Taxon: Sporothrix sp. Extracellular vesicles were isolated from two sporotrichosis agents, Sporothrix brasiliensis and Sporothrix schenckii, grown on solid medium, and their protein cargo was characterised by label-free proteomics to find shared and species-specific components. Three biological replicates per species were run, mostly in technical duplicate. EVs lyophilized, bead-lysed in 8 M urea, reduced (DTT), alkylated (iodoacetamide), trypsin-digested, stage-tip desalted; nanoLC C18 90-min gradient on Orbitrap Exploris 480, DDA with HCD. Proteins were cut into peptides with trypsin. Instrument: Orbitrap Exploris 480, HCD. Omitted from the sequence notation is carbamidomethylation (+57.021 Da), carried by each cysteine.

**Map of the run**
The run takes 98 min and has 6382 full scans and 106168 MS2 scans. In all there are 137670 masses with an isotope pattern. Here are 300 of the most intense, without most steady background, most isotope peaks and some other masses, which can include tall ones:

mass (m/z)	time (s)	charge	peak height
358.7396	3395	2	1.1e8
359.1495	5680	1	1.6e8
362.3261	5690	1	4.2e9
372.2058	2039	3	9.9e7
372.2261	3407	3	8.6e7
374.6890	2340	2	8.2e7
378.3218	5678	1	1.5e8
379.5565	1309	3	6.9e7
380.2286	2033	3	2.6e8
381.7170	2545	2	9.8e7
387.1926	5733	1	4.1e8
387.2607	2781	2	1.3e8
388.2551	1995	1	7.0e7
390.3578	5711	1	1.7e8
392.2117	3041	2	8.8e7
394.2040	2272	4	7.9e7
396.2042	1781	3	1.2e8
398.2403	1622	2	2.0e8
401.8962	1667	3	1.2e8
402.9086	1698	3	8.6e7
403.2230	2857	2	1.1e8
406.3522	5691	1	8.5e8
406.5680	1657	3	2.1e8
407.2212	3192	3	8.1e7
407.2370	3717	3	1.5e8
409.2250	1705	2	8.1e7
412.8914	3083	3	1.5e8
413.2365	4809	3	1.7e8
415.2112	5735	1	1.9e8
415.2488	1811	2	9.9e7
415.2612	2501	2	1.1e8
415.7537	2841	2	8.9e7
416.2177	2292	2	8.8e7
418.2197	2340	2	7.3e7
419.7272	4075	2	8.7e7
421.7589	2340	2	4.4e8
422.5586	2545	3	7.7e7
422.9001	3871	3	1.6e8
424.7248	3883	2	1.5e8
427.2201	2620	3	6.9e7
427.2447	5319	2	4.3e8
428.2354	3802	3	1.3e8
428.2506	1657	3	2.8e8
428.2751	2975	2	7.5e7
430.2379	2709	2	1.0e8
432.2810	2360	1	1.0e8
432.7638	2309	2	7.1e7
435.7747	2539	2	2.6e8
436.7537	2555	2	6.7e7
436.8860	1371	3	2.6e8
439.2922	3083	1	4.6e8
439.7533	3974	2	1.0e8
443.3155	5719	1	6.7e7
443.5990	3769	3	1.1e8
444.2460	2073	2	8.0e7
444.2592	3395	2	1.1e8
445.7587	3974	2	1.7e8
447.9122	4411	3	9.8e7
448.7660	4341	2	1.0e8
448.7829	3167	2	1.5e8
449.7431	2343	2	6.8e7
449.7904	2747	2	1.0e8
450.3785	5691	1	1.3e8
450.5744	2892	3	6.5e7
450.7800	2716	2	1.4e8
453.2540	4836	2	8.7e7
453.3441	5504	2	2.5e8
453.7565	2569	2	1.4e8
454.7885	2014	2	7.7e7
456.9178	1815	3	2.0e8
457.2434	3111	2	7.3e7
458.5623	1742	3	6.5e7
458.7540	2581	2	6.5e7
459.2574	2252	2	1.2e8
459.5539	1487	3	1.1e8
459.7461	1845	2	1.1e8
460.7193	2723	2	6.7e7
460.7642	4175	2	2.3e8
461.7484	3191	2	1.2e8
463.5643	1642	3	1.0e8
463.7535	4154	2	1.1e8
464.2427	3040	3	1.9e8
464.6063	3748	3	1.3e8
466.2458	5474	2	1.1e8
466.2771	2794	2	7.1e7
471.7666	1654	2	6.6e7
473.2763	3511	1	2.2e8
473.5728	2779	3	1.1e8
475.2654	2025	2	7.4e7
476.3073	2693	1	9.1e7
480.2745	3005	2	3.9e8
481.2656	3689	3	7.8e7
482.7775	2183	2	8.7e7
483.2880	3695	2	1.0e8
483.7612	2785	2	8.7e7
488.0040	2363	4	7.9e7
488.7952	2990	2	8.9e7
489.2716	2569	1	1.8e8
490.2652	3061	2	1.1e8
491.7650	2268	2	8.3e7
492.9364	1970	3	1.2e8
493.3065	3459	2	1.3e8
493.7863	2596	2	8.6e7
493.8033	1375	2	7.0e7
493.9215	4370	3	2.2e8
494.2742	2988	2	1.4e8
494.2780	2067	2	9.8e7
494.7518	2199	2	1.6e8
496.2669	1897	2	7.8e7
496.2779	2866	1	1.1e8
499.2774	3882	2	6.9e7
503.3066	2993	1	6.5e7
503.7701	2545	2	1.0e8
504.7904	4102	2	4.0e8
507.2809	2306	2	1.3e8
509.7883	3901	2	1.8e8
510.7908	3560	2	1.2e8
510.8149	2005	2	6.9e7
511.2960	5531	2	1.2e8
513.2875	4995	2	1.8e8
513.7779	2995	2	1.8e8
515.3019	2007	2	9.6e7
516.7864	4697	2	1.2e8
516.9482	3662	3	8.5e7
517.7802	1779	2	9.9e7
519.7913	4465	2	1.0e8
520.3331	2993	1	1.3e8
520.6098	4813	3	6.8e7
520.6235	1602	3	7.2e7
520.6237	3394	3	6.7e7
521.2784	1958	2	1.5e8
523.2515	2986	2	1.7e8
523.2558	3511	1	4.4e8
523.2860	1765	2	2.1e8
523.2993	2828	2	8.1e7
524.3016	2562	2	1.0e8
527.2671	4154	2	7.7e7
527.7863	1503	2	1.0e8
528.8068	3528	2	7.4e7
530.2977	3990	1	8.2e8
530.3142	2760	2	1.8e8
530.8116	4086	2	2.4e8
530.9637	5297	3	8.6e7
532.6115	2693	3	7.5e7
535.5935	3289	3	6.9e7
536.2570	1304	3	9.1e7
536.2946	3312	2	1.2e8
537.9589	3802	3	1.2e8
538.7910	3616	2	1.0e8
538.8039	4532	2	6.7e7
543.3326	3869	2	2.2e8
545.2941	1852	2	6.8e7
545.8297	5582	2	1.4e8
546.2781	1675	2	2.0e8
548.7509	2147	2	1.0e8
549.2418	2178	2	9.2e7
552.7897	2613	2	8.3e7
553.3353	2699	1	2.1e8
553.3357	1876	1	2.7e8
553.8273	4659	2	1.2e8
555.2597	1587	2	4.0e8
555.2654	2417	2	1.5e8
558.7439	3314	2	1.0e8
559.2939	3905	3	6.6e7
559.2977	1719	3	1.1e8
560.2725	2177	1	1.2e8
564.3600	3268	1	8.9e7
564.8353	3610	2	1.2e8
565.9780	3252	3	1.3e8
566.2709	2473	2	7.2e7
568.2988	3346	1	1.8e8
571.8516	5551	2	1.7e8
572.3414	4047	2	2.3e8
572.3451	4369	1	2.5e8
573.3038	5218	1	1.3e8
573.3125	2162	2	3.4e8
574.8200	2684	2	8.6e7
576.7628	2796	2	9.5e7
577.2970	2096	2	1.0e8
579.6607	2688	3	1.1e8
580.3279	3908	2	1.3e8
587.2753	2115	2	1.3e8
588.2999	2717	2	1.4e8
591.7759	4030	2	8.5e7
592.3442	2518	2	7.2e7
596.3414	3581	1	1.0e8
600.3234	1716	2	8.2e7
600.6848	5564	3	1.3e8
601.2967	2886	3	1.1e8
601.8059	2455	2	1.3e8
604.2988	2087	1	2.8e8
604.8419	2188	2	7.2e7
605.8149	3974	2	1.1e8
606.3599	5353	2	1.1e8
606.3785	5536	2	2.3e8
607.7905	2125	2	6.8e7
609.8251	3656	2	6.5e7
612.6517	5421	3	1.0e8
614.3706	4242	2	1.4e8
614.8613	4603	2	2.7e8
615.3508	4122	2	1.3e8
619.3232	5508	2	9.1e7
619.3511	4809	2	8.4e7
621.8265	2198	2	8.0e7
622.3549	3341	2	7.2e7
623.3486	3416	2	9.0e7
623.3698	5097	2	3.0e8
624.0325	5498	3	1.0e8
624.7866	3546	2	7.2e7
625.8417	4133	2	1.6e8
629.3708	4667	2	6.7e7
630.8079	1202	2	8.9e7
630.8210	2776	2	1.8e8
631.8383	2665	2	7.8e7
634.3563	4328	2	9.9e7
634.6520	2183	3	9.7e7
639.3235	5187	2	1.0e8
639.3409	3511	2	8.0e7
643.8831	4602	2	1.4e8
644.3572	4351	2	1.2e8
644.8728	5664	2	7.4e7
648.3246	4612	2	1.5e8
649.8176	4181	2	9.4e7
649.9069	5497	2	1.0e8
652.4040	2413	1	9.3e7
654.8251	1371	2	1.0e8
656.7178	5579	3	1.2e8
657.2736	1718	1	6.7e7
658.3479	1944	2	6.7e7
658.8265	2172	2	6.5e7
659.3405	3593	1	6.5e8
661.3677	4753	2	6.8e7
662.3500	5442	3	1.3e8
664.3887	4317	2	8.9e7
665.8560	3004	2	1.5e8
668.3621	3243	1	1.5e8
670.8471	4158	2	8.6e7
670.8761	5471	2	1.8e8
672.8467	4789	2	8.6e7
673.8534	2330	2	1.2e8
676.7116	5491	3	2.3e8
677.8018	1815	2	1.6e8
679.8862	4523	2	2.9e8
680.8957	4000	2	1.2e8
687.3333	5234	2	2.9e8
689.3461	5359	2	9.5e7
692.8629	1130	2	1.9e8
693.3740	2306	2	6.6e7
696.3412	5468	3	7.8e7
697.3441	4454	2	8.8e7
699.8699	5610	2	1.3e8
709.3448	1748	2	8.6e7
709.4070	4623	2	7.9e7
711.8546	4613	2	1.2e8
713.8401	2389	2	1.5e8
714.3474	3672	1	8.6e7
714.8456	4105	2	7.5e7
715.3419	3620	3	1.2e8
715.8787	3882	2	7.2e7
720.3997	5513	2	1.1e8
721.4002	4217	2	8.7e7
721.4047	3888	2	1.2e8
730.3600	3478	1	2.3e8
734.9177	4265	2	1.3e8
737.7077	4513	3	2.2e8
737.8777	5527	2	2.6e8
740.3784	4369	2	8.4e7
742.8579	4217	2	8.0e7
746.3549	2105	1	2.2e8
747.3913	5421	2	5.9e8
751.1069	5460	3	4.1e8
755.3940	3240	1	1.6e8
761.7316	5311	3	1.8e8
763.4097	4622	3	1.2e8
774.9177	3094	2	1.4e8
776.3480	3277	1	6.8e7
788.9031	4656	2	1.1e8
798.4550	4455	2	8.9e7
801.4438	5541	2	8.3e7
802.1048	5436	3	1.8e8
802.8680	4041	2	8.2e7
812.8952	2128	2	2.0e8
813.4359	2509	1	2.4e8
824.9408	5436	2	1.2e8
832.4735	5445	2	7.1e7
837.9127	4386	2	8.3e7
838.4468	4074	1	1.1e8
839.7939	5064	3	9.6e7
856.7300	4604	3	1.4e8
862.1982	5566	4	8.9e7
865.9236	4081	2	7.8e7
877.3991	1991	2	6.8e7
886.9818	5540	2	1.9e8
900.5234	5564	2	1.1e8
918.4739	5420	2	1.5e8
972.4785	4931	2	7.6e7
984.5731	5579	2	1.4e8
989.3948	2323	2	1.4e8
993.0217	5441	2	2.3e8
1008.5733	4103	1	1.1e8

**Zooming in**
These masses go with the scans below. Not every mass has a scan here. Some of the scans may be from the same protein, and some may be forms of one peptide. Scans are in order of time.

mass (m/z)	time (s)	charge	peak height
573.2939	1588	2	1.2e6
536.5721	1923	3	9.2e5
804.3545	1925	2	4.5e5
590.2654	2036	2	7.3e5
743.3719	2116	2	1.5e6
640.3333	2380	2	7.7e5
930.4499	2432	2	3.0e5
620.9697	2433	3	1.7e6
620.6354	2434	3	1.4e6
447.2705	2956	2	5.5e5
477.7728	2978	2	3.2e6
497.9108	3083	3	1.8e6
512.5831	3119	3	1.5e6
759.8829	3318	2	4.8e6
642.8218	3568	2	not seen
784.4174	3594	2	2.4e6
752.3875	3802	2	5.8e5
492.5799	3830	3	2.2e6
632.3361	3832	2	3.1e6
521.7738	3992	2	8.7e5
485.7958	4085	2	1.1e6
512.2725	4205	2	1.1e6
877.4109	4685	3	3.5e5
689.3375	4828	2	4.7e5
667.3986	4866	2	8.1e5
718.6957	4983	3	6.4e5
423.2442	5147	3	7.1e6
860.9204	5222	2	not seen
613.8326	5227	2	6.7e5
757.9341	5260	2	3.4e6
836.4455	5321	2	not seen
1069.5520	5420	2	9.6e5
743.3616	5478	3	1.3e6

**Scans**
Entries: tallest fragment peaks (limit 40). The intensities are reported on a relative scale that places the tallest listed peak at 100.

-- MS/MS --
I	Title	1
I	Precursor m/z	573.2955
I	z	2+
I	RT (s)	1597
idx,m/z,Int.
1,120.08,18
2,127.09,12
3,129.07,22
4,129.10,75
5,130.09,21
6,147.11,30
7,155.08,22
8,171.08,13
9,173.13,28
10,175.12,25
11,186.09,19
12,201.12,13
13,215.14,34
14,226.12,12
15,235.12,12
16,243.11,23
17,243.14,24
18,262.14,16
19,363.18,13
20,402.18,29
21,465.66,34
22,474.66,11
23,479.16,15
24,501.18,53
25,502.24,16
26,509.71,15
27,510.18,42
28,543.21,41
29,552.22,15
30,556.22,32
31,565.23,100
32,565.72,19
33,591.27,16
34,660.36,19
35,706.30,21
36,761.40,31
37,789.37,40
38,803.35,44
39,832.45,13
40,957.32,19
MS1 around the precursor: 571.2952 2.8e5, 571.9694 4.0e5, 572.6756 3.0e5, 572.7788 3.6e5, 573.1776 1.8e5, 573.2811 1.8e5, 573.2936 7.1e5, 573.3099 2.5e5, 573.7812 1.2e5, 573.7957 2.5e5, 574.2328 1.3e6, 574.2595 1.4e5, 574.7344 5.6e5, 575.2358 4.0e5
Proposed sequence: AGANATGEVLDK 0.90
Peak labels:
y1	147.11
y2	262.14
y6	660.36
y7	761.40
y8	832.45
b2	129.07
y1-H2O	129.10
y1-NH3	130.09

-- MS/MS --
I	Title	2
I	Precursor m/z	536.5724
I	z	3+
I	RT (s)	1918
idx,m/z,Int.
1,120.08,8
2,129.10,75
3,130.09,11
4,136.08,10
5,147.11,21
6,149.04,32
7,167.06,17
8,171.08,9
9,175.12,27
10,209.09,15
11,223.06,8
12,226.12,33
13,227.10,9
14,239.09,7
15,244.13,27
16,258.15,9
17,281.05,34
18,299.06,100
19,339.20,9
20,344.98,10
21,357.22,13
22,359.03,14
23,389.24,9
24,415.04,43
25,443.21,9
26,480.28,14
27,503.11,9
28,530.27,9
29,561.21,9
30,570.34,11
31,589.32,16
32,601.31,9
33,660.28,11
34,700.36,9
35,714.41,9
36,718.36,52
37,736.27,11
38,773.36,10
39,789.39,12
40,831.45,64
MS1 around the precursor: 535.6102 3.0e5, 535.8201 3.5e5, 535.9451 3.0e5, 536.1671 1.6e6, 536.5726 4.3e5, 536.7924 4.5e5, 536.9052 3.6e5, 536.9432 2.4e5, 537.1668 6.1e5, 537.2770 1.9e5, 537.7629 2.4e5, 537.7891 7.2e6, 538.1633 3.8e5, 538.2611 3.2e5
Proposed sequence: REDCVLVTDDDDR 0.90
Peak labels:
y1	175.12
y6	736.27
b4	561.21
b5	660.28
b6	773.36

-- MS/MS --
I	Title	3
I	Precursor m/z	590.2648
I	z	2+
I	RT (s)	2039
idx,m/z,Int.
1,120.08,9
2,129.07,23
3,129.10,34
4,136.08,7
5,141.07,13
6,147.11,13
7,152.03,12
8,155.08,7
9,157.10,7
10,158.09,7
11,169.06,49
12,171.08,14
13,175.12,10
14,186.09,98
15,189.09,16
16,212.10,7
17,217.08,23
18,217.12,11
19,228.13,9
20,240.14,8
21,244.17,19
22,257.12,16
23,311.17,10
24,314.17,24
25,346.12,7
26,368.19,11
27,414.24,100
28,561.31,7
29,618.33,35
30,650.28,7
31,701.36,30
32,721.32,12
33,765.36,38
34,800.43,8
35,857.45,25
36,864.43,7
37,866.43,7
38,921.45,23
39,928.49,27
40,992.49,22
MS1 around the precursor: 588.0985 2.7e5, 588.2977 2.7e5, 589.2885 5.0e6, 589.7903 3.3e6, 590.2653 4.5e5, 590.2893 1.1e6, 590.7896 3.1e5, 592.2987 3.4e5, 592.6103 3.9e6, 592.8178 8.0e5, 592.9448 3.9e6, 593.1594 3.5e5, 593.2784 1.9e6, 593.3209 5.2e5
Proposed sequence: SEELAAGMEDK 0.90
Peak labels:
y1	147.11
y6	650.28
y7	721.32
b2	217.08
b3	346.12
y1-H2O	129.10
a2	189.09

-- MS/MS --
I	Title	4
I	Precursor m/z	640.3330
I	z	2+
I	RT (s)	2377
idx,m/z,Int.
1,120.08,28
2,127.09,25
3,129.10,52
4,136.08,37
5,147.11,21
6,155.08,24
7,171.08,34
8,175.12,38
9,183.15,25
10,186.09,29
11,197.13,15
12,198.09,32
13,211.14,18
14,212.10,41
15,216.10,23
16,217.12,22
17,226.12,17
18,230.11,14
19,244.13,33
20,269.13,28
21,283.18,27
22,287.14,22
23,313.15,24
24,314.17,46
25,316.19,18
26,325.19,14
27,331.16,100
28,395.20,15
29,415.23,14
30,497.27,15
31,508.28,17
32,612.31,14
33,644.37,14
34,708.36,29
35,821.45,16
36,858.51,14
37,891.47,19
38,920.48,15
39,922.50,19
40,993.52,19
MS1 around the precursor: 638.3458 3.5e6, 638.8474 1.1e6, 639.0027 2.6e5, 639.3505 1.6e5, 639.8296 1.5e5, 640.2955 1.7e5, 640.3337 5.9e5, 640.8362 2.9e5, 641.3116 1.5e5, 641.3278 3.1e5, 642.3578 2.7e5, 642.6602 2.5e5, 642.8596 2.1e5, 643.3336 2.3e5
Proposed sequence: ANTATIAEIM[Oxidation]TK 0.99
Peak labels:
y1	147.11
y3	395.20
y4	508.28
y6	708.36
y7	821.45
y8	922.50
y9	993.52
y9++	497.27
b2	186.09
b3	287.14
y1-H2O	129.10
b3-H2O	269.13
internal IAE	314.17

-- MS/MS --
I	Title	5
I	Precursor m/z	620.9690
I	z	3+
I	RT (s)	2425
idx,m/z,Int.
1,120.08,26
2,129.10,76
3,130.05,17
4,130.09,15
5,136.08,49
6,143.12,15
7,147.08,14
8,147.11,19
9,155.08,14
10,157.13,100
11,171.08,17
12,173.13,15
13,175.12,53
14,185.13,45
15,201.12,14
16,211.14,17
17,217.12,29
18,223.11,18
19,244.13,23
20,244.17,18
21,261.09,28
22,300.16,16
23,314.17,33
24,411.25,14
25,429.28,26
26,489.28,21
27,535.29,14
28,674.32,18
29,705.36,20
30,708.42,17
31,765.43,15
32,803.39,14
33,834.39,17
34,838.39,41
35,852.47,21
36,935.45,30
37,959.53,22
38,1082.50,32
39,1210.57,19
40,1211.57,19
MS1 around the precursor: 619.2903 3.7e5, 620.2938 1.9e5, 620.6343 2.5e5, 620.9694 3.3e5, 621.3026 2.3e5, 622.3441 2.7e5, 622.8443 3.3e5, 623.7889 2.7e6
Proposed sequence: ALAEGAHQFTESESVQR picked at isotope +1 0.99
Peak labels:
y1	175.12
y4	489.28
y6	705.36
y7	834.39
y8	935.45
y9	1082.50
y10	1210.57
y11++	674.32
y15++	838.39
b2	185.13
a2	157.13
internal LAE	314.17
F immonium	120.08
y10 iso1	1211.57

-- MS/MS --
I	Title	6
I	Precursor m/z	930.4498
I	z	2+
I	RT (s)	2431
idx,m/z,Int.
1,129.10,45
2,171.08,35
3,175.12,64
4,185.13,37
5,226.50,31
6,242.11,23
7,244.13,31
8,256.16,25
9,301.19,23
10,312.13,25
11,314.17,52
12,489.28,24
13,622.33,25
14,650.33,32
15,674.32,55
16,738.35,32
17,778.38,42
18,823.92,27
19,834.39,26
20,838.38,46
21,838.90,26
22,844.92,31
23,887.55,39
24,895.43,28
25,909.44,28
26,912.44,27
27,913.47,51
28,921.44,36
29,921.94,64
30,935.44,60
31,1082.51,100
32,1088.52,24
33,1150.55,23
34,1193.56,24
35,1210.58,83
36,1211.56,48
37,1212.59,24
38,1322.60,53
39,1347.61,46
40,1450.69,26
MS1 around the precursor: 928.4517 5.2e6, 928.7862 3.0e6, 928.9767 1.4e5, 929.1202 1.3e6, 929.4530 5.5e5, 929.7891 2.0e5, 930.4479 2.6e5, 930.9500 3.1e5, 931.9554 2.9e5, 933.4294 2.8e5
Proposed sequence: ALAEGAHQFTESESVQR 0.99
Peak labels:
y1	175.12
y4	489.28
y7	834.39
y8	935.44
y9	1082.51
y10	1210.58
y11	1347.61
y11++	674.32
y13++	738.35
y15++	838.38
b2	185.13
b3	256.16
b7	650.33
b8	778.38
y10-NH3	1193.56
a7	622.33
parent-H2O++	921.44
parent-NH3++	921.94
internal LAE	314.17

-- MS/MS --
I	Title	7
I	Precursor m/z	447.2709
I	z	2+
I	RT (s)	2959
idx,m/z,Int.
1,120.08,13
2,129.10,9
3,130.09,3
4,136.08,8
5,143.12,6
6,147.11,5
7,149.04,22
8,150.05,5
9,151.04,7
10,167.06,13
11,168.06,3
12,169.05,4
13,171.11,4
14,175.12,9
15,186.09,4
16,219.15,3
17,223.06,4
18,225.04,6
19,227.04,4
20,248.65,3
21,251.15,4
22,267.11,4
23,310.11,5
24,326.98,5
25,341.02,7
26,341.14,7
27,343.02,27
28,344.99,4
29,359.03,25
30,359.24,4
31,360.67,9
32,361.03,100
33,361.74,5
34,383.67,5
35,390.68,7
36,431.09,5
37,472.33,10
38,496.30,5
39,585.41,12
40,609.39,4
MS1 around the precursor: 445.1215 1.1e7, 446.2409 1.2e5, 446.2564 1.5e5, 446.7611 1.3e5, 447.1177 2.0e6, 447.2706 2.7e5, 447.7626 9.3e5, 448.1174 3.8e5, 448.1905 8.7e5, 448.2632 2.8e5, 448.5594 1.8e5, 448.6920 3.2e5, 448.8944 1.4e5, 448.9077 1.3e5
Proposed sequence: [Carbamyl]-AAVIHLAR 0.35; something else 0.65
Peak labels:
y1	175.12
y3	359.24
y4	496.30
y4++	248.65
b2	186.09

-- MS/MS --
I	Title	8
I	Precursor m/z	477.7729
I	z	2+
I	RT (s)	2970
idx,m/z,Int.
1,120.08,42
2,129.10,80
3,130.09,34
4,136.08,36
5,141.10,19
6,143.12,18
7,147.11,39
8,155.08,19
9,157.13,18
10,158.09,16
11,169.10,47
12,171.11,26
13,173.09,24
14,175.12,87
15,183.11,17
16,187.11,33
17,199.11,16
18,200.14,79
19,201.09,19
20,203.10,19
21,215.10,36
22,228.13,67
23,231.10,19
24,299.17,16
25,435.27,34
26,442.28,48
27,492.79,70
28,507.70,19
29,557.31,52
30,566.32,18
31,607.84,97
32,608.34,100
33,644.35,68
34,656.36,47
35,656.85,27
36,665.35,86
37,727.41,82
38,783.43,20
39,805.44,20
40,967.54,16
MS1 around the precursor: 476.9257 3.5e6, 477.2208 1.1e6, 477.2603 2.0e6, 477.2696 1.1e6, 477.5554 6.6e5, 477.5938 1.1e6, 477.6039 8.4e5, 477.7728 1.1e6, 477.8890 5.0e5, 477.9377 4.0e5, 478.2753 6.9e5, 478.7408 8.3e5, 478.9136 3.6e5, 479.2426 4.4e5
Proposed sequence: NLAVDLGPR 0.98
Peak labels:
y1	175.12
y4	442.28
y5	557.31
y7	727.41
b2	228.13
b3	299.17
y1-NH3	158.09
b6-H2O	608.34
a2	200.14

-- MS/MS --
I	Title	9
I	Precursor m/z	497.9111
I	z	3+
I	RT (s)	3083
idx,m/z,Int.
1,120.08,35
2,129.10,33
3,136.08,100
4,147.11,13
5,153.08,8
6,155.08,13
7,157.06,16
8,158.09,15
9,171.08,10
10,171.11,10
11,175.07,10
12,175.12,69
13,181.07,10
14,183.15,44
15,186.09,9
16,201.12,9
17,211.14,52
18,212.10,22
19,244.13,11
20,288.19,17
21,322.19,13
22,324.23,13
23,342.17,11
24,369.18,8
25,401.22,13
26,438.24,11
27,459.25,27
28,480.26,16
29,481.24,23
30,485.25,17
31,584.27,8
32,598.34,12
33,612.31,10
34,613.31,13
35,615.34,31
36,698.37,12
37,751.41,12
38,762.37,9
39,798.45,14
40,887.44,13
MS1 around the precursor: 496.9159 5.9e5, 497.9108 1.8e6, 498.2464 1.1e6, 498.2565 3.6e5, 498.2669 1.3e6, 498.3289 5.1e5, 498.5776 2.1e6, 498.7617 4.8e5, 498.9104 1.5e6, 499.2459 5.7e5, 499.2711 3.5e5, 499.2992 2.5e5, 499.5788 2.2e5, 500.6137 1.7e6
Proposed sequence: LPNAGNYM[Oxidation]GVHFR 0.99
Peak labels:
y1	175.12
y2	322.19
y3	459.25
y5	615.34
y6	762.37
y10++	584.27
b2	211.14
y1-NH3	158.09
y6-CH4SO	698.37
a2	183.15
internal NA	186.09
internal PN	212.10
F immonium	120.08
Y immonium	136.08

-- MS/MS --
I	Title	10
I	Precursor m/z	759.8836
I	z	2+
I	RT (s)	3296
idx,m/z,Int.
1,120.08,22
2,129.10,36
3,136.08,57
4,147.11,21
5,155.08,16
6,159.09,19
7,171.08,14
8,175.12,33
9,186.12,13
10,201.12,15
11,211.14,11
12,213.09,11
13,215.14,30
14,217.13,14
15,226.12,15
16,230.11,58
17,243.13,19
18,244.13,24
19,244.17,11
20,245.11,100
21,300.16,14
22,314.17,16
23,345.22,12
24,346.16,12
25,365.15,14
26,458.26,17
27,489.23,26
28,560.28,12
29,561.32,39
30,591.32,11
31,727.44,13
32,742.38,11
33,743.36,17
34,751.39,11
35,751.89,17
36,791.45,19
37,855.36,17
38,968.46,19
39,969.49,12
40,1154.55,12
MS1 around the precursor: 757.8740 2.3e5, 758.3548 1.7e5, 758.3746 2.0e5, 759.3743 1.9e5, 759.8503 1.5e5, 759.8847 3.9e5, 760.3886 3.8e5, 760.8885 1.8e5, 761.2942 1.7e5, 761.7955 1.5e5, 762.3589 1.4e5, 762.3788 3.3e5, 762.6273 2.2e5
Proposed sequence: LEGADNQSLVM[Oxidation]LGR 0.90
Peak labels:
y1	175.12
y3	345.22
y5	591.32
y7	791.45
b2	243.13
b3	300.16
y7-CH4SO	727.44
a2	215.14

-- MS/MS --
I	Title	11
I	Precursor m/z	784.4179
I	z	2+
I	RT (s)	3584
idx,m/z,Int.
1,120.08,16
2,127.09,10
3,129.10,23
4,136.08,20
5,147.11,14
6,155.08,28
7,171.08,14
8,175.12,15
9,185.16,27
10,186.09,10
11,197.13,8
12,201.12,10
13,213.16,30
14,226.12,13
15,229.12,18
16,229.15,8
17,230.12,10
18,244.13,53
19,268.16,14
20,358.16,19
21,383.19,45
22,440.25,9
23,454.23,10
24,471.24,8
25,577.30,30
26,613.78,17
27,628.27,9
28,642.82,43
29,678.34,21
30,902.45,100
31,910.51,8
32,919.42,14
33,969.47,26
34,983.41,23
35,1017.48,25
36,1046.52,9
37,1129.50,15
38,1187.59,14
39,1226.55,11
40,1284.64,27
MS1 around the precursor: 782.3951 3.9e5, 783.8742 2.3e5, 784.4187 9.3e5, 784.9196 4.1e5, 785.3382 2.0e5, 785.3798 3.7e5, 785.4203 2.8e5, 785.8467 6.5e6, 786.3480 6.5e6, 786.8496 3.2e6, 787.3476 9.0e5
Proposed sequence: VIAPGLDPANCSVVR 0.90
Peak labels:
y1	175.12
y8	902.45
y9	1017.48
y11	1187.59
y12	1284.64
y12++	642.82
y13++	678.34
b2	213.16
a2	185.16
internal APG	226.12
internal PGL	268.16
internal PGLD	383.19

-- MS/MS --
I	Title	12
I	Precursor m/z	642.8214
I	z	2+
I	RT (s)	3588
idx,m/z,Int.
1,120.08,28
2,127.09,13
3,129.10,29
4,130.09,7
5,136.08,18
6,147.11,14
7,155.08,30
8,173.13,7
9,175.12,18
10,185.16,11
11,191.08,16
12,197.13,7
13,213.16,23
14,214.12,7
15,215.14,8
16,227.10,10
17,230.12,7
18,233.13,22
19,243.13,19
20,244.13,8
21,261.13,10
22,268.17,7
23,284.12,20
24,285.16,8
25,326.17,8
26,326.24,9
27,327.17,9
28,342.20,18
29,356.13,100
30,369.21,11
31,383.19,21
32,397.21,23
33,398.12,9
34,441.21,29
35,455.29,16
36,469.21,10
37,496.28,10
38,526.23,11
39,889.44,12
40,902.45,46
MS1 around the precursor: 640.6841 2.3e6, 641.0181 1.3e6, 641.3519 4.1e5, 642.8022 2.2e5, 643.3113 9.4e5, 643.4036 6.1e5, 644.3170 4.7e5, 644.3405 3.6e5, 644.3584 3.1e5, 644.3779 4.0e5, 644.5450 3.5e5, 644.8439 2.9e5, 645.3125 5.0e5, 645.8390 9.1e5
Proposed sequence: PGLDPANCSVVR 0.70; something else 0.30
Peak labels:
y1	175.12
y8	902.45
b2	155.08
b3	268.17
b4	383.19
a2	127.09

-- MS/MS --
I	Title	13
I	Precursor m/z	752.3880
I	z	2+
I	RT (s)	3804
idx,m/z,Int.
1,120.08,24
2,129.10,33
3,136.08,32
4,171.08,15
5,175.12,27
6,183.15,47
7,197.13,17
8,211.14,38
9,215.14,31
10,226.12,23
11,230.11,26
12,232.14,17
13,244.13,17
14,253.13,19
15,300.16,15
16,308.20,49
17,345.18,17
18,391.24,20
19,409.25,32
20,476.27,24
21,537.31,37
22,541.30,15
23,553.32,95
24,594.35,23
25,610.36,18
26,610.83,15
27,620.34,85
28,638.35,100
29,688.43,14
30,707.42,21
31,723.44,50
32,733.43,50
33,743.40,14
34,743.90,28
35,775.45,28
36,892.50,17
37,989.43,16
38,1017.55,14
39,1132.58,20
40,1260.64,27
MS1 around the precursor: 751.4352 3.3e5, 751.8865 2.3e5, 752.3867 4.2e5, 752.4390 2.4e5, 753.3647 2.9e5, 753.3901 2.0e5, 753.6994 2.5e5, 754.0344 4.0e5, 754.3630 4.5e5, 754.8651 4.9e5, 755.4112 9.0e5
Proposed sequence: LEGADNQSLVMLGR picked at isotope +1 0.99
Peak labels:
y1	175.12
y2	232.14
y4	476.27
y6	688.43
y7	775.45
y9	1017.55
y10	1132.58
y12	1260.64
b3	300.16
a2	215.14

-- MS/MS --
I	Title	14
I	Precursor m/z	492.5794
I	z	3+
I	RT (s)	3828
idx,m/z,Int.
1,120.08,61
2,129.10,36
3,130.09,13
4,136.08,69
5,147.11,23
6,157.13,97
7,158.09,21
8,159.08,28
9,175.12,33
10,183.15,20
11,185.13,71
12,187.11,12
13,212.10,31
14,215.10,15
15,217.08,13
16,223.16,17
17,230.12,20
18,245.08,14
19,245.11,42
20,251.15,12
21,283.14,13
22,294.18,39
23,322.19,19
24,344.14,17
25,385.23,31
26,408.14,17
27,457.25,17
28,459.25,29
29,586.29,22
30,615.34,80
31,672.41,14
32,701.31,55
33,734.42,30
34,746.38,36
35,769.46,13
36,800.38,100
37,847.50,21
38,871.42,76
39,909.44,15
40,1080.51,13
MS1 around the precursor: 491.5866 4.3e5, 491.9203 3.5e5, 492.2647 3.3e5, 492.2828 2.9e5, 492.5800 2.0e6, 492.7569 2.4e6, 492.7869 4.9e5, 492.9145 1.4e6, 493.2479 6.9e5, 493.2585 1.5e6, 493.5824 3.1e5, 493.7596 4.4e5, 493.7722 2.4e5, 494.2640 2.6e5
Relative to scan 9, this peptide measures about 16.00 Da lighter. The peaks in common include scan 9's y1, y2, y3 and y5. Moved by the same mass: that scan's y6 to 746.38.
Proposed sequence: LPNAGNYMGVHFR 0.99
Peak labels:
y1	175.12
y2	322.19
y3	459.25
y5	615.34
y6	746.38
y7	909.44
y9	1080.51
y1-NH3	158.09
a2	183.15
internal PNA	283.14
F immonium	120.08
Y immonium	136.08

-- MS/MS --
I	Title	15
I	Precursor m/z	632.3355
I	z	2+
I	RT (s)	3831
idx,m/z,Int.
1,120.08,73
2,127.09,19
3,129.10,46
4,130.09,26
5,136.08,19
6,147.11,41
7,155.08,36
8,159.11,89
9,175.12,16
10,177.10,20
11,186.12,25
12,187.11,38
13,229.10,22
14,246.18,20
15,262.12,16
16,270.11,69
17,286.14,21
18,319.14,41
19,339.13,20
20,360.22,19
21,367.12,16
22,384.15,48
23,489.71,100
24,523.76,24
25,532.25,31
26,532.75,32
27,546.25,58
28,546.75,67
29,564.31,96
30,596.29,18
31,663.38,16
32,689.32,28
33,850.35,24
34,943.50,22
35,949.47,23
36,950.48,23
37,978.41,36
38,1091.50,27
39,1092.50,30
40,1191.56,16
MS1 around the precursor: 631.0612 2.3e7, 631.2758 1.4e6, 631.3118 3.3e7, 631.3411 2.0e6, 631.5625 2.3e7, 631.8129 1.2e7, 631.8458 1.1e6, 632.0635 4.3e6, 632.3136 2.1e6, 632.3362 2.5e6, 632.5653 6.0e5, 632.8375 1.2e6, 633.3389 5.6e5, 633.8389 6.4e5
Proposed sequence: ANTATIAEIMTK 0.60; something else 0.40
Peak labels:
y1	147.11
y1-H2O	129.10
y1-NH3	130.09
b3-NH3	270.11
Likely also present: SVEMHHEQLVEGVPGDNVGFNVK/4 at m/z 631.06, with b2 187.11, y2 246.18, y3 360.22, y5 564.31, y6 663.38, b7 850.35, y9 949.47, b8 978.41, b9 1091.50

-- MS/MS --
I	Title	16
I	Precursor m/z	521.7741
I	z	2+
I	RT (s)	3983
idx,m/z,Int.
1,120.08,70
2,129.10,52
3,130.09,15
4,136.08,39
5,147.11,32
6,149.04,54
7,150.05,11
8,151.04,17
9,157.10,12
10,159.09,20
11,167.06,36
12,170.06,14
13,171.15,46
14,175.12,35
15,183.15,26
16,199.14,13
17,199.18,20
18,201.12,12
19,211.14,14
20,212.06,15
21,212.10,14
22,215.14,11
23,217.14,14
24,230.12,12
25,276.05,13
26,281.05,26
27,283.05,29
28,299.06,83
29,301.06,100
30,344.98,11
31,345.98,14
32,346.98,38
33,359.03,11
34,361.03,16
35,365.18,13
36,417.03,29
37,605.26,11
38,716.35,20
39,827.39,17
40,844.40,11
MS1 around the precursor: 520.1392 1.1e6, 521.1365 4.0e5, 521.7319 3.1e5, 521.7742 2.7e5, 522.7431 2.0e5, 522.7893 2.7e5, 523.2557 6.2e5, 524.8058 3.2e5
Proposed sequence: VVQGFFSMK 0.99
Peak labels:
y1	147.11
y3	365.18
y6	716.35
y7	844.40
b2	199.14
y1-H2O	129.10
y1-NH3	130.09
y7-NH3	827.39
a2	171.15
F immonium	120.08

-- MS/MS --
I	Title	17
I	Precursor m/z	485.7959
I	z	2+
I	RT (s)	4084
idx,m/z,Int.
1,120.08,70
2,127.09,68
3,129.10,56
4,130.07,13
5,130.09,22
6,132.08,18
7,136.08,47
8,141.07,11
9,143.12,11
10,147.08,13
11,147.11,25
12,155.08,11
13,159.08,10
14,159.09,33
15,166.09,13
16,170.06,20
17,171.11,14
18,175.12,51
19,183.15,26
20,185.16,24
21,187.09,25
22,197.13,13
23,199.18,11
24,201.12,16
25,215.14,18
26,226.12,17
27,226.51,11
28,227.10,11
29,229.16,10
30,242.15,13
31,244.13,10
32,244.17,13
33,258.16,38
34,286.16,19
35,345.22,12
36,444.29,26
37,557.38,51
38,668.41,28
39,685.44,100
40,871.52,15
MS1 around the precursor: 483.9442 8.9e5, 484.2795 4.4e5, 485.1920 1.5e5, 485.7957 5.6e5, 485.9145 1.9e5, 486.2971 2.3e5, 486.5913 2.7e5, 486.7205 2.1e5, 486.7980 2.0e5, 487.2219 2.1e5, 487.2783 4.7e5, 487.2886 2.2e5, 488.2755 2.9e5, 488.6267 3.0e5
Proposed sequence: VWQLVAVR 0.99
Peak labels:
y1	175.12
y3	345.22
y4	444.29
y5	557.38
y6	685.44
y7	871.52
b2	286.16
y6-NH3	668.41
a2	258.16
W immonium	159.09

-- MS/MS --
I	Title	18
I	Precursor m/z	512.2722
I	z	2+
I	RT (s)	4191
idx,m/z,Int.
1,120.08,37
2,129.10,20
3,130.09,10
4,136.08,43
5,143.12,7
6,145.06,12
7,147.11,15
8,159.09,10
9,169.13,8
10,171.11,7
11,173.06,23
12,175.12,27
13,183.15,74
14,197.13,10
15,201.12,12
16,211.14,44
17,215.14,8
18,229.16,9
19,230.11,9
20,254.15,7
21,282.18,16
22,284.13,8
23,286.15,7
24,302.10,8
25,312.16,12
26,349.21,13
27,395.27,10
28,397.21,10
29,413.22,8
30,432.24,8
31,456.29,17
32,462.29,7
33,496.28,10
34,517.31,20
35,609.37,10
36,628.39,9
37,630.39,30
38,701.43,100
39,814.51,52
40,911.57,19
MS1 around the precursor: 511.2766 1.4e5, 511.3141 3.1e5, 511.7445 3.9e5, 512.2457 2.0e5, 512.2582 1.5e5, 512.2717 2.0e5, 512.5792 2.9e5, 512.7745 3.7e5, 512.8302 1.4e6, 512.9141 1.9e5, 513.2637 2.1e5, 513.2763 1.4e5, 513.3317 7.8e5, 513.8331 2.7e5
Proposed sequence: [Carbamyl]-EELFITTK 0.75; something else 0.25
Peak labels:
y1	147.11
y3	349.21
y4	462.29
b1	173.06
b2	302.10
y1-H2O	129.10
y1-NH3	130.09
a1	145.06
F immonium	120.08

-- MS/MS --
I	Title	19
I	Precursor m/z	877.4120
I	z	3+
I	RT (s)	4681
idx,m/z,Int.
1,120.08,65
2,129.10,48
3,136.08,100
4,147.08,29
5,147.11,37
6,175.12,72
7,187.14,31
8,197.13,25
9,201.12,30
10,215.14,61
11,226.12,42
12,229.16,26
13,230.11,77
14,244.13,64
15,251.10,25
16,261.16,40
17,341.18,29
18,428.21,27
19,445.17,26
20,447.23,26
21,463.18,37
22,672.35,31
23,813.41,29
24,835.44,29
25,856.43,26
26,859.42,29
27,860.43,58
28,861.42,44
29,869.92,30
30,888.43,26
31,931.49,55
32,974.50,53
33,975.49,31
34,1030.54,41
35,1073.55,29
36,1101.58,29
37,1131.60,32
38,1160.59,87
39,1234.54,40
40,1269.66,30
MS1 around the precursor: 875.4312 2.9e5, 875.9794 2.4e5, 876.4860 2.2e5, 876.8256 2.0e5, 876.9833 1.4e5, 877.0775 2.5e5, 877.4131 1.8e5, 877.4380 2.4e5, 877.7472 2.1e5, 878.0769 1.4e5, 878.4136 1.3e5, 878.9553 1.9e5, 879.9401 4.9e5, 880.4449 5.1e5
Proposed sequence: LTYATLEQINTM[Oxidation]SSGDSEGPAWNK picked at isotope +1 0.90
Peak labels:
y1	147.11
y2	261.16
y3	447.23
y6	672.35
y8	888.43
y12	1234.54
b2	215.14
y1-H2O	129.10
y2-NH3	244.13
b2-H2O	197.13
a2	187.14
internal GPA	226.12
Y immonium	136.08

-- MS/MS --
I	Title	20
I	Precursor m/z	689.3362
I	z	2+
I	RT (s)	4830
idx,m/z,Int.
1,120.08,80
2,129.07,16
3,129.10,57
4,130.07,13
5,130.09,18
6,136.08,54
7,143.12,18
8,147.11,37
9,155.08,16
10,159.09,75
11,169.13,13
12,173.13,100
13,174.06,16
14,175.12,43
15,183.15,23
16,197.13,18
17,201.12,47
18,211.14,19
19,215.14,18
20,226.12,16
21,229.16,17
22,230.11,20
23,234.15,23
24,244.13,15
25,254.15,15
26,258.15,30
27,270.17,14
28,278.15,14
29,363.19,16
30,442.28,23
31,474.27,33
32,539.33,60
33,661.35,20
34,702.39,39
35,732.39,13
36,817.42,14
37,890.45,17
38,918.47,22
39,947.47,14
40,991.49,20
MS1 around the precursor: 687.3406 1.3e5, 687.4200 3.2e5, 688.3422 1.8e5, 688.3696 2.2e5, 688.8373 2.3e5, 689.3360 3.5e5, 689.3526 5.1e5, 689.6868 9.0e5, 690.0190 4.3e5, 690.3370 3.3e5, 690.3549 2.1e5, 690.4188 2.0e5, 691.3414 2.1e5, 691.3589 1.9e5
Proposed sequence: GAAWTWETPVMK picked at isotope +1 0.90
Peak labels:
y1	147.11
y2	278.15
y4	474.27
y7	890.45
y8	991.49
b2	129.07
y1-H2O	129.10
y1-NH3	130.09
W immonium	159.09

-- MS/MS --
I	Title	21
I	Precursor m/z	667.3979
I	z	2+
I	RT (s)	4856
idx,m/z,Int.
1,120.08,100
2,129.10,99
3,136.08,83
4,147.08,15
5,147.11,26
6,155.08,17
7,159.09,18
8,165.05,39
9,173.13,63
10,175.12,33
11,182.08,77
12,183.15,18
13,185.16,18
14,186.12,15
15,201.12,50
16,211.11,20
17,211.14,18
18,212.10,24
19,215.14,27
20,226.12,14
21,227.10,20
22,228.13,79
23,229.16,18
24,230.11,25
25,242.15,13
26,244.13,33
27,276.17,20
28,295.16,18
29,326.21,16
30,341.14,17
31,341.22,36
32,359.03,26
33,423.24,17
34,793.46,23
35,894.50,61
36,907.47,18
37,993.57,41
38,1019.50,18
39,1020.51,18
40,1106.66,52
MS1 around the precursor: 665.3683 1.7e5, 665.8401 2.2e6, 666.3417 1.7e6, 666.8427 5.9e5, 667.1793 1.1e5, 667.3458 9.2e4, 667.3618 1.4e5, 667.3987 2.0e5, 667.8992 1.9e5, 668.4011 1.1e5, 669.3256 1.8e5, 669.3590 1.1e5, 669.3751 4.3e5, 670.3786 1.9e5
Proposed sequence: VQLVTYAIGITR 0.99
Peak labels:
y1	175.12
y2	276.17
y7	793.46
y8	894.50
y9	993.57
y10	1106.66
b2	228.13
b3	341.22
b2-NH3	211.11
internal AIG	242.15
Y immonium	136.08

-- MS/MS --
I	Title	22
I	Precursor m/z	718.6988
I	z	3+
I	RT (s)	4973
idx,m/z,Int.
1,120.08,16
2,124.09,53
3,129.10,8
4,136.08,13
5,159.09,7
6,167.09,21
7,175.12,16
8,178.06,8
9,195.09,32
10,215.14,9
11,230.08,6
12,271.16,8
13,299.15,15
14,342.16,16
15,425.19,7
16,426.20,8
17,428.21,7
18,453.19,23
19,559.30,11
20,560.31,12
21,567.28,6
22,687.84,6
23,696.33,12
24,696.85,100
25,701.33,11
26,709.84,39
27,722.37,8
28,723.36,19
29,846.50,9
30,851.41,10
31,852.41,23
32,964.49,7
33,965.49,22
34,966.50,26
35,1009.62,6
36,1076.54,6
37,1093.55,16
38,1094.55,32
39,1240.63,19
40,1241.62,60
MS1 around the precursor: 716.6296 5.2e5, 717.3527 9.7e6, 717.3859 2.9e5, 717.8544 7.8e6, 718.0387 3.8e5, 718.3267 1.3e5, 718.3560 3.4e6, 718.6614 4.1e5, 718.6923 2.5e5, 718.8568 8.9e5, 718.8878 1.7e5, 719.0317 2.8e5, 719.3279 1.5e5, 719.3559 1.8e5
Proposed sequence: HLPVM[Oxidation]DENQDISGILDITK 0.60; something else 0.40
Peak labels:
y8	846.50
y13++	723.36
y1-H2O	129.10

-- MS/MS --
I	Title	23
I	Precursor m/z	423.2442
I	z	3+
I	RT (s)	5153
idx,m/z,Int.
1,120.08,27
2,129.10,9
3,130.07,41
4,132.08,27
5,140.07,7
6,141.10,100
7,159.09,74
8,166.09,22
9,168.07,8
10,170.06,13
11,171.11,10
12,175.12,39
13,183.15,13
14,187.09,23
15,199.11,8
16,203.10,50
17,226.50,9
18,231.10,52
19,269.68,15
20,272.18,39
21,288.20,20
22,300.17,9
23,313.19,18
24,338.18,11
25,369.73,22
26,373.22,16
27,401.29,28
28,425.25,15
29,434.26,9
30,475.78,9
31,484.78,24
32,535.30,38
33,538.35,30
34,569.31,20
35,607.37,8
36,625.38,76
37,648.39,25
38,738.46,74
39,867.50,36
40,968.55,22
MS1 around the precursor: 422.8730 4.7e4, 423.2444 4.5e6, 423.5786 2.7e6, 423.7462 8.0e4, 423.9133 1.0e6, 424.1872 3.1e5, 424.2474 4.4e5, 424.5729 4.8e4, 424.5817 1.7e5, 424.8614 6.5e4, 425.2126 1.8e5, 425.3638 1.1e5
Proposed sequence: LWTELSHLIR 0.99
Peak labels:
y1	175.12
y2	288.20
y3	401.29
y4	538.35
y4++	269.68
y5	625.38
y5++	313.19
y6	738.46
y6++	369.73
y7	867.50
y7++	434.26
y8	968.55
y8++	484.78
b2	300.17
y5-H2O	607.37
y7-H2O++	425.25
y8-H2O++	475.78
y9-NH3++	569.31
a2	272.18
a3	373.22
internal TE-CO	203.10
internal TE	231.10
internal LSH	338.18
W immonium	159.09

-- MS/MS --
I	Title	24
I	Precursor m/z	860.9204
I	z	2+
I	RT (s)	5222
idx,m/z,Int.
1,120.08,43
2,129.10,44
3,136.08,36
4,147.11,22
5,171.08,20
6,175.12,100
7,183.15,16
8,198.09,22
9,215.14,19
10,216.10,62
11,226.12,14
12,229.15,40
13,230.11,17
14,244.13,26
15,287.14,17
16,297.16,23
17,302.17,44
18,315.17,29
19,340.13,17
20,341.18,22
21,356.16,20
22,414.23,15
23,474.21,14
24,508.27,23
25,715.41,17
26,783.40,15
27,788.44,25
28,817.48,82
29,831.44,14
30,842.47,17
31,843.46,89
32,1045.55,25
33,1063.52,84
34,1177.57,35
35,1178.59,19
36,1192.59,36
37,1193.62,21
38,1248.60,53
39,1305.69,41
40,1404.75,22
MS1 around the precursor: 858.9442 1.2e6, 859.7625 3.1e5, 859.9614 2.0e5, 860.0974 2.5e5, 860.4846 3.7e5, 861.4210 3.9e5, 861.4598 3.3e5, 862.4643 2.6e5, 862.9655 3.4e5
Proposed sequence: TNASVANPETLDWFR 0.99
Peak labels:
y1	175.12
y3	508.27
y8	1063.52
y9	1177.57
y10	1248.60
b2	216.10
b3	287.14
b2-H2O	198.09
b4-H2O	356.16
F immonium	120.08

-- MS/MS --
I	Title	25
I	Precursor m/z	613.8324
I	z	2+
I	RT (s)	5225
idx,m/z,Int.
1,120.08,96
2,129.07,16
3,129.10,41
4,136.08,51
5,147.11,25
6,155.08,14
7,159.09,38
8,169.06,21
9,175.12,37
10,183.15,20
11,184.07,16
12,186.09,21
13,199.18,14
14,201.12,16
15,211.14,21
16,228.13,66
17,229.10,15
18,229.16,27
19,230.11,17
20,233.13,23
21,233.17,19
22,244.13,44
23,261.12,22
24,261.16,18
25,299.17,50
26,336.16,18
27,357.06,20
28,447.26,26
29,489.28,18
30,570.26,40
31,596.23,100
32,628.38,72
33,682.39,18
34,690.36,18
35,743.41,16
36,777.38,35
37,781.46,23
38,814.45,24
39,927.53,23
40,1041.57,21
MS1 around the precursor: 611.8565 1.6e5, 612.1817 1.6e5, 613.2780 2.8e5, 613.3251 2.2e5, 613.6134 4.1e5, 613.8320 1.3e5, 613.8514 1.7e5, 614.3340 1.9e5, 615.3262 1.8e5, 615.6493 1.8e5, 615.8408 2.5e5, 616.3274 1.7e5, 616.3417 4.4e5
Proposed sequence: GQPYVGAFLFK 0.90
Peak labels:
y1	147.11
y6	682.39
y7	781.46
y9	1041.57
b2	186.09
y1-H2O	129.10
b2-NH3	169.06
internal VGA	228.13
F immonium	120.08
Y immonium	136.08

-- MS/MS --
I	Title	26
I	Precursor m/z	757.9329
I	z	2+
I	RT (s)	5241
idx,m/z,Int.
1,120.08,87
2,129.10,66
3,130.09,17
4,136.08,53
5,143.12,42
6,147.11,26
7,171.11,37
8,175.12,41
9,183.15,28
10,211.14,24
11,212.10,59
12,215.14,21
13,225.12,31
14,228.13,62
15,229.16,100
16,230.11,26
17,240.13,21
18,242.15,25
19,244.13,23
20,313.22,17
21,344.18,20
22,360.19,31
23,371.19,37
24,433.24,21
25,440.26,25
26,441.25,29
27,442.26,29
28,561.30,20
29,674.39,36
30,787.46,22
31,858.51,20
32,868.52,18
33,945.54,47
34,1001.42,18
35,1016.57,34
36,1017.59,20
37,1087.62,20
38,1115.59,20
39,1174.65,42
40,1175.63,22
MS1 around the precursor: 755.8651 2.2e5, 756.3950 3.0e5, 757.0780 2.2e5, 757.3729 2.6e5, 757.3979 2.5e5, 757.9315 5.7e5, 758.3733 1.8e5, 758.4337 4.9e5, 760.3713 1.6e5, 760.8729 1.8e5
Proposed sequence: GLGLSAASAILQAGASK 0.99
Peak labels:
y1	147.11
y5	433.24
y6	561.30
y7	674.39
y8	787.46
y9	858.51
y10	945.54
y11	1016.57
y12	1087.62
y13	1174.65
b2	171.11
b3	228.13
y1-H2O	129.10
y1-NH3	130.09
a2	143.12
internal SAA-H2O	212.10
internal SAA	230.11

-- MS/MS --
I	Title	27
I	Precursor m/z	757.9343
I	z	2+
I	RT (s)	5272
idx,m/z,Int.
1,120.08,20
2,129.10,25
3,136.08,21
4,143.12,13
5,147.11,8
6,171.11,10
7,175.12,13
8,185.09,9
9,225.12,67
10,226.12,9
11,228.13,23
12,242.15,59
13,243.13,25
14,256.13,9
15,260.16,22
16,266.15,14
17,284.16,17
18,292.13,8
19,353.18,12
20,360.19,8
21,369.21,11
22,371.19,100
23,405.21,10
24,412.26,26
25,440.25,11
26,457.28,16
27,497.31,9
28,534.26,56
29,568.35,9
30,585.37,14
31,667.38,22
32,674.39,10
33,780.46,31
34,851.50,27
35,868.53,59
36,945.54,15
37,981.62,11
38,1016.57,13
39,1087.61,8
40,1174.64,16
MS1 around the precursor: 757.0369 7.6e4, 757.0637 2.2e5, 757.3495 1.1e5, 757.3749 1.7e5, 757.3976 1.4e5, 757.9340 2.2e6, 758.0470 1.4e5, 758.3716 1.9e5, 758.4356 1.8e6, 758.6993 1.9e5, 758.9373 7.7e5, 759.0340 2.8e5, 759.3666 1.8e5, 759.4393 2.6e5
Same precursor as scan 26. Shared peaks include that scan's b2, b3, y1, y7, y10, y11, y12 and y13.
Proposed sequence: GLGLSAASAILQAGASK 0.90
Peak labels:
y1	147.11
y7	674.39
y10	945.54
y11	1016.57
y12	1087.61
y13	1174.64
b2	171.11
b3	228.13
y1-H2O	129.10
a2	143.12

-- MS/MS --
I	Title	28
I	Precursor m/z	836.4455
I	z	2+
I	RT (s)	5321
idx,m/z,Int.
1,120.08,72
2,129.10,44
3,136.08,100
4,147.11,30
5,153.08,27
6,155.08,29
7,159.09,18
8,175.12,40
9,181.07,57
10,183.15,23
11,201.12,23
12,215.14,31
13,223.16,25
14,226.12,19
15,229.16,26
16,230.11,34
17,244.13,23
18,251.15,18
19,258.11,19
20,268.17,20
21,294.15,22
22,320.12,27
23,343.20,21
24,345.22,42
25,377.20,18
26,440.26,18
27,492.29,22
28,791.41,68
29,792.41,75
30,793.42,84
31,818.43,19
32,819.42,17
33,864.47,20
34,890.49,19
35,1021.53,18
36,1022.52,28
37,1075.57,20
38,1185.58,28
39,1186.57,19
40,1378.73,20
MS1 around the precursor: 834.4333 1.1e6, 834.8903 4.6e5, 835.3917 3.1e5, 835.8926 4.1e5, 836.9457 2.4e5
Proposed sequence: [Carbamyl]-HITVNSIAPGFFPTK 0.75; something else 0.25
Peak labels:
y1	147.11
y3	345.22
y4	492.29
y7	793.42
y8	864.47
y13	1378.73
b1	181.07
b2	294.15
y1-H2O	129.10
b3-H2O	377.20
b7-NH3	791.41
a1	153.08
internal APG	226.12
F immonium	120.08

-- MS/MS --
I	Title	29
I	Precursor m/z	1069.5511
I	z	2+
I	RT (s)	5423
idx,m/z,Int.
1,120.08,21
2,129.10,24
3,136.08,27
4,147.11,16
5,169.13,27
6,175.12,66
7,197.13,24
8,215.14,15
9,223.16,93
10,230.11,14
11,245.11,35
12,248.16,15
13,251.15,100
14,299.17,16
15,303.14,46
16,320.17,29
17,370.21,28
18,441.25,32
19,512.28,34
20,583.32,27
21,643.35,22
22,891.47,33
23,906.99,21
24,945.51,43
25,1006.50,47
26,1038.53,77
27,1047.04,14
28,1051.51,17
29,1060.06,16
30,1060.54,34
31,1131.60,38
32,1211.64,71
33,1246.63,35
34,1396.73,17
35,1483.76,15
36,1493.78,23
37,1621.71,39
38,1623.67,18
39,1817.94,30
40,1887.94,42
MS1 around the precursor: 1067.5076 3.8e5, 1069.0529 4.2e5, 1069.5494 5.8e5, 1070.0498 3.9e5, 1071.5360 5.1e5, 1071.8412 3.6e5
Proposed sequence: HLPVMDENQDISGILDITK 0.60; YRPVFLDDIVGNTETIER picked at isotope +1 0.15; something else 0.25
The evidence is split between these peptides.
Peak labels (best match):
y1	147.11
y2	248.16
y17	1887.94
b2	251.15
y1-H2O	129.10
a2	223.16
parent-H2O++	1060.54
internal LPVM	441.25

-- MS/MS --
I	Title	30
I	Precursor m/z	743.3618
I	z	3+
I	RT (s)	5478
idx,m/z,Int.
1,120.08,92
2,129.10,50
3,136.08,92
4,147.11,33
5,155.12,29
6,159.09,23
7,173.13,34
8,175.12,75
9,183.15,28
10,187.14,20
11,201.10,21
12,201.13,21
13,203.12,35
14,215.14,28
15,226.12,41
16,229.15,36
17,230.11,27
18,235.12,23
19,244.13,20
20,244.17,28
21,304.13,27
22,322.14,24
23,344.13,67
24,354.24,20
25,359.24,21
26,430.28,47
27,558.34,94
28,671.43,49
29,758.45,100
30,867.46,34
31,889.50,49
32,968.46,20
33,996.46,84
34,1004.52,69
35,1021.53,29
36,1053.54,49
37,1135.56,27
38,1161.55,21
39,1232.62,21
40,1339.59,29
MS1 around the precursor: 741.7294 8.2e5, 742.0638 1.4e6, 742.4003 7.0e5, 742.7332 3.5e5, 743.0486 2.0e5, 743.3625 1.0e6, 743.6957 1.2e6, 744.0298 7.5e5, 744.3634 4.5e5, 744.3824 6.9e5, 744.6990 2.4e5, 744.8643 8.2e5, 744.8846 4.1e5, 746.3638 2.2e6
Proposed sequence: VMTPHPDFAPMDMSIQAALR 0.99
Peak labels:
y1	175.12
y3	359.24
y4	430.28
y5	558.34
y6	671.43
y7	758.45
y8	889.50
y9	1004.52
y10	1135.56
y11	1232.62
b9	996.46
b12	1339.59
a2	203.12
a9	968.46
internal SI-CO	173.13
internal SI	201.13
internal PH	235.12
internal PMD	344.13
F immonium	120.08

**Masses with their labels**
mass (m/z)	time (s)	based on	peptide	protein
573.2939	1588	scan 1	AGANATGEVLDK	TIM44
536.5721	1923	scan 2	REDCVLVTDDDDR	Mitochondrial ribosomal protein subunit S4 (A0ABP0AW48)
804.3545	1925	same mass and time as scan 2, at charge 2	REDCVLVTDDDDR	Mitochondrial ribosomal protein subunit S4 (A0ABP0AW48)
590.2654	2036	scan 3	SEELAAGMEDK	a variant or close relative of TIM44
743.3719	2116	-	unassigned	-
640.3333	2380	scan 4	ANTATIAEIM[Oxidation]TK	Mitochondrial ribosomal protein subunit S4 (A0ABP0AW48)
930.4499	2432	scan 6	ALAEGAHQFTESESVQR	TIM44
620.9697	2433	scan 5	ALAEGAHQFTESESVQR picked at isotope +1	TIM44
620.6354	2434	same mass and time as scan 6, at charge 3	ALAEGAHQFTESESVQR	TIM44
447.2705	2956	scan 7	[Carbamyl]-AAVIHLAR (only a guess)	Rhamnolipids biosynthesis 3-oxoacyl-[acyl-carrier-protein] reductase (A0ABP0BR46), if the peptide is right
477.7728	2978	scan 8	NLAVDLGPR	Rhamnolipids biosynthesis 3-oxoacyl-[acyl-carrier-protein] reductase (A0ABP0BR46)
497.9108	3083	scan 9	LPNAGNYM[Oxidation]GVHFR	Alternative oxidase (A0ABP0CWM8)
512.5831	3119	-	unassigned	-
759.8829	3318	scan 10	LEGADNQSLVM[Oxidation]LGR	Acetoacetyl-CoA synthetase (A0ABP0E0P9)
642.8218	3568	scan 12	PGLDPANCSVVR (uncertain)	Mitochondrial ribosomal protein subunit S4 (A0ABP0AW48), if the peptide is right
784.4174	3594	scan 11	VIAPGLDPANCSVVR	Mitochondrial ribosomal protein subunit S4 (A0ABP0AW48)
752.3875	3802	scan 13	LEGADNQSLVMLGR picked at isotope +1	Acetoacetyl-CoA synthetase (A0ABP0E0P9)
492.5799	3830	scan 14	LPNAGNYMGVHFR	Alternative oxidase (A0ABP0CWM8)
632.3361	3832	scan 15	ANTATIAEIMTK (uncertain)	Mitochondrial ribosomal protein subunit S4 (A0ABP0AW48), if the peptide is right
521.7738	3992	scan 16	VVQGFFSMK	TIM44
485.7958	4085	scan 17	VWQLVAVR	DUF676 domain-containing protein (A0ABP0BB75)
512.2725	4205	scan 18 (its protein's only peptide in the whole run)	[Carbamyl]-EELFITTK (uncertain)	NADP-dependent oxidoreductase domain-containing protein (A0ABP0D4I3), if the peptide is right (rests on one peptide)
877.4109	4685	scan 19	LTYATLEQINTM[Oxidation]SSGDSEGPAWNK picked at isotope +1	Mitochondrial ribosomal protein subunit S4 (A0ABP0AW48)
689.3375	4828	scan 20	GAAWTWETPVMK picked at isotope +1	TIM44
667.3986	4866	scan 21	VQLVTYAIGITR	TIM44
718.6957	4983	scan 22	HLPVM[Oxidation]DENQDISGILDITK (uncertain)	Mitochondrial ribosomal protein subunit S4 (A0ABP0AW48), if the peptide is right
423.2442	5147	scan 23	LWTELSHLIR	Alternative oxidase (A0ABP0CWM8)
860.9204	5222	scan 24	TNASVANPETLDWFR	Acetoacetyl-CoA synthetase (A0ABP0E0P9)
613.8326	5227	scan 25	GQPYVGAFLFK	PIM1
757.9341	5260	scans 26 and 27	GLGLSAASAILQAGASK	Rhamnolipids biosynthesis 3-oxoacyl-[acyl-carrier-protein] reductase (A0ABP0BR46)
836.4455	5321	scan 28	[Carbamyl]-HITVNSIAPGFFPTK (uncertain)	Rhamnolipids biosynthesis 3-oxoacyl-[acyl-carrier-protein] reductase (A0ABP0BR46), if the peptide is right
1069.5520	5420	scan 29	HLPVMDENQDISGILDITK (uncertain)	Mitochondrial ribosomal protein subunit S4 (A0ABP0AW48), if the peptide is right
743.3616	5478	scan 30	VMTPHPDFAPMDMSIQAALR	Mitochondrial ribosomal protein subunit S4 (A0ABP0AW48)

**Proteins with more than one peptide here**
- Scans 1, 3, 5, 6, 16, 20 and 21: 6 peptides of Protein translocase subunit (TIM44, A0ABP0C868, Sporothrix eucalyptigena) or of its close relatives.
- Scans 2, 4, 11, 19 and 30: 5 peptides of Mitochondrial ribosomal protein subunit S4 (SEUCBS140593_001174, A0ABP0AW48, Sporothrix eucalyptigena). These scans cover residues 133-145, 166-177, 328-362 and 390-413 of its 728 residues. Scans 12, 15, 22 and 29 may belong here too.
- Scans 8, 26 and 27: 2 peptides of Rhamnolipids biosynthesis 3-oxoacyl-[acyl-carrier-protein] reductase (SEUCBS140593_004754, A0ABP0BR46, Sporothrix eucalyptigena). These scans cover residues 29-45 and 195-203 of its 290 residues. Scans 7 and 28 may belong here too.
- Scans 9, 14 and 23: 2 peptides of Alternative oxidase (SEUCBS140593_009328, A0ABP0CWM8, Sporothrix eucalyptigena). These scans cover residues 278-287 and 303-315 of its 469 residues.
- Scans 10, 13 and 24: 2 peptides of Acetoacetyl-CoA synthetase (SEPCBS119000_005966, A0ABP0E0P9, Sporothrix epigloea). These scans cover residues 550-563 and 677-691 of its 698 residues.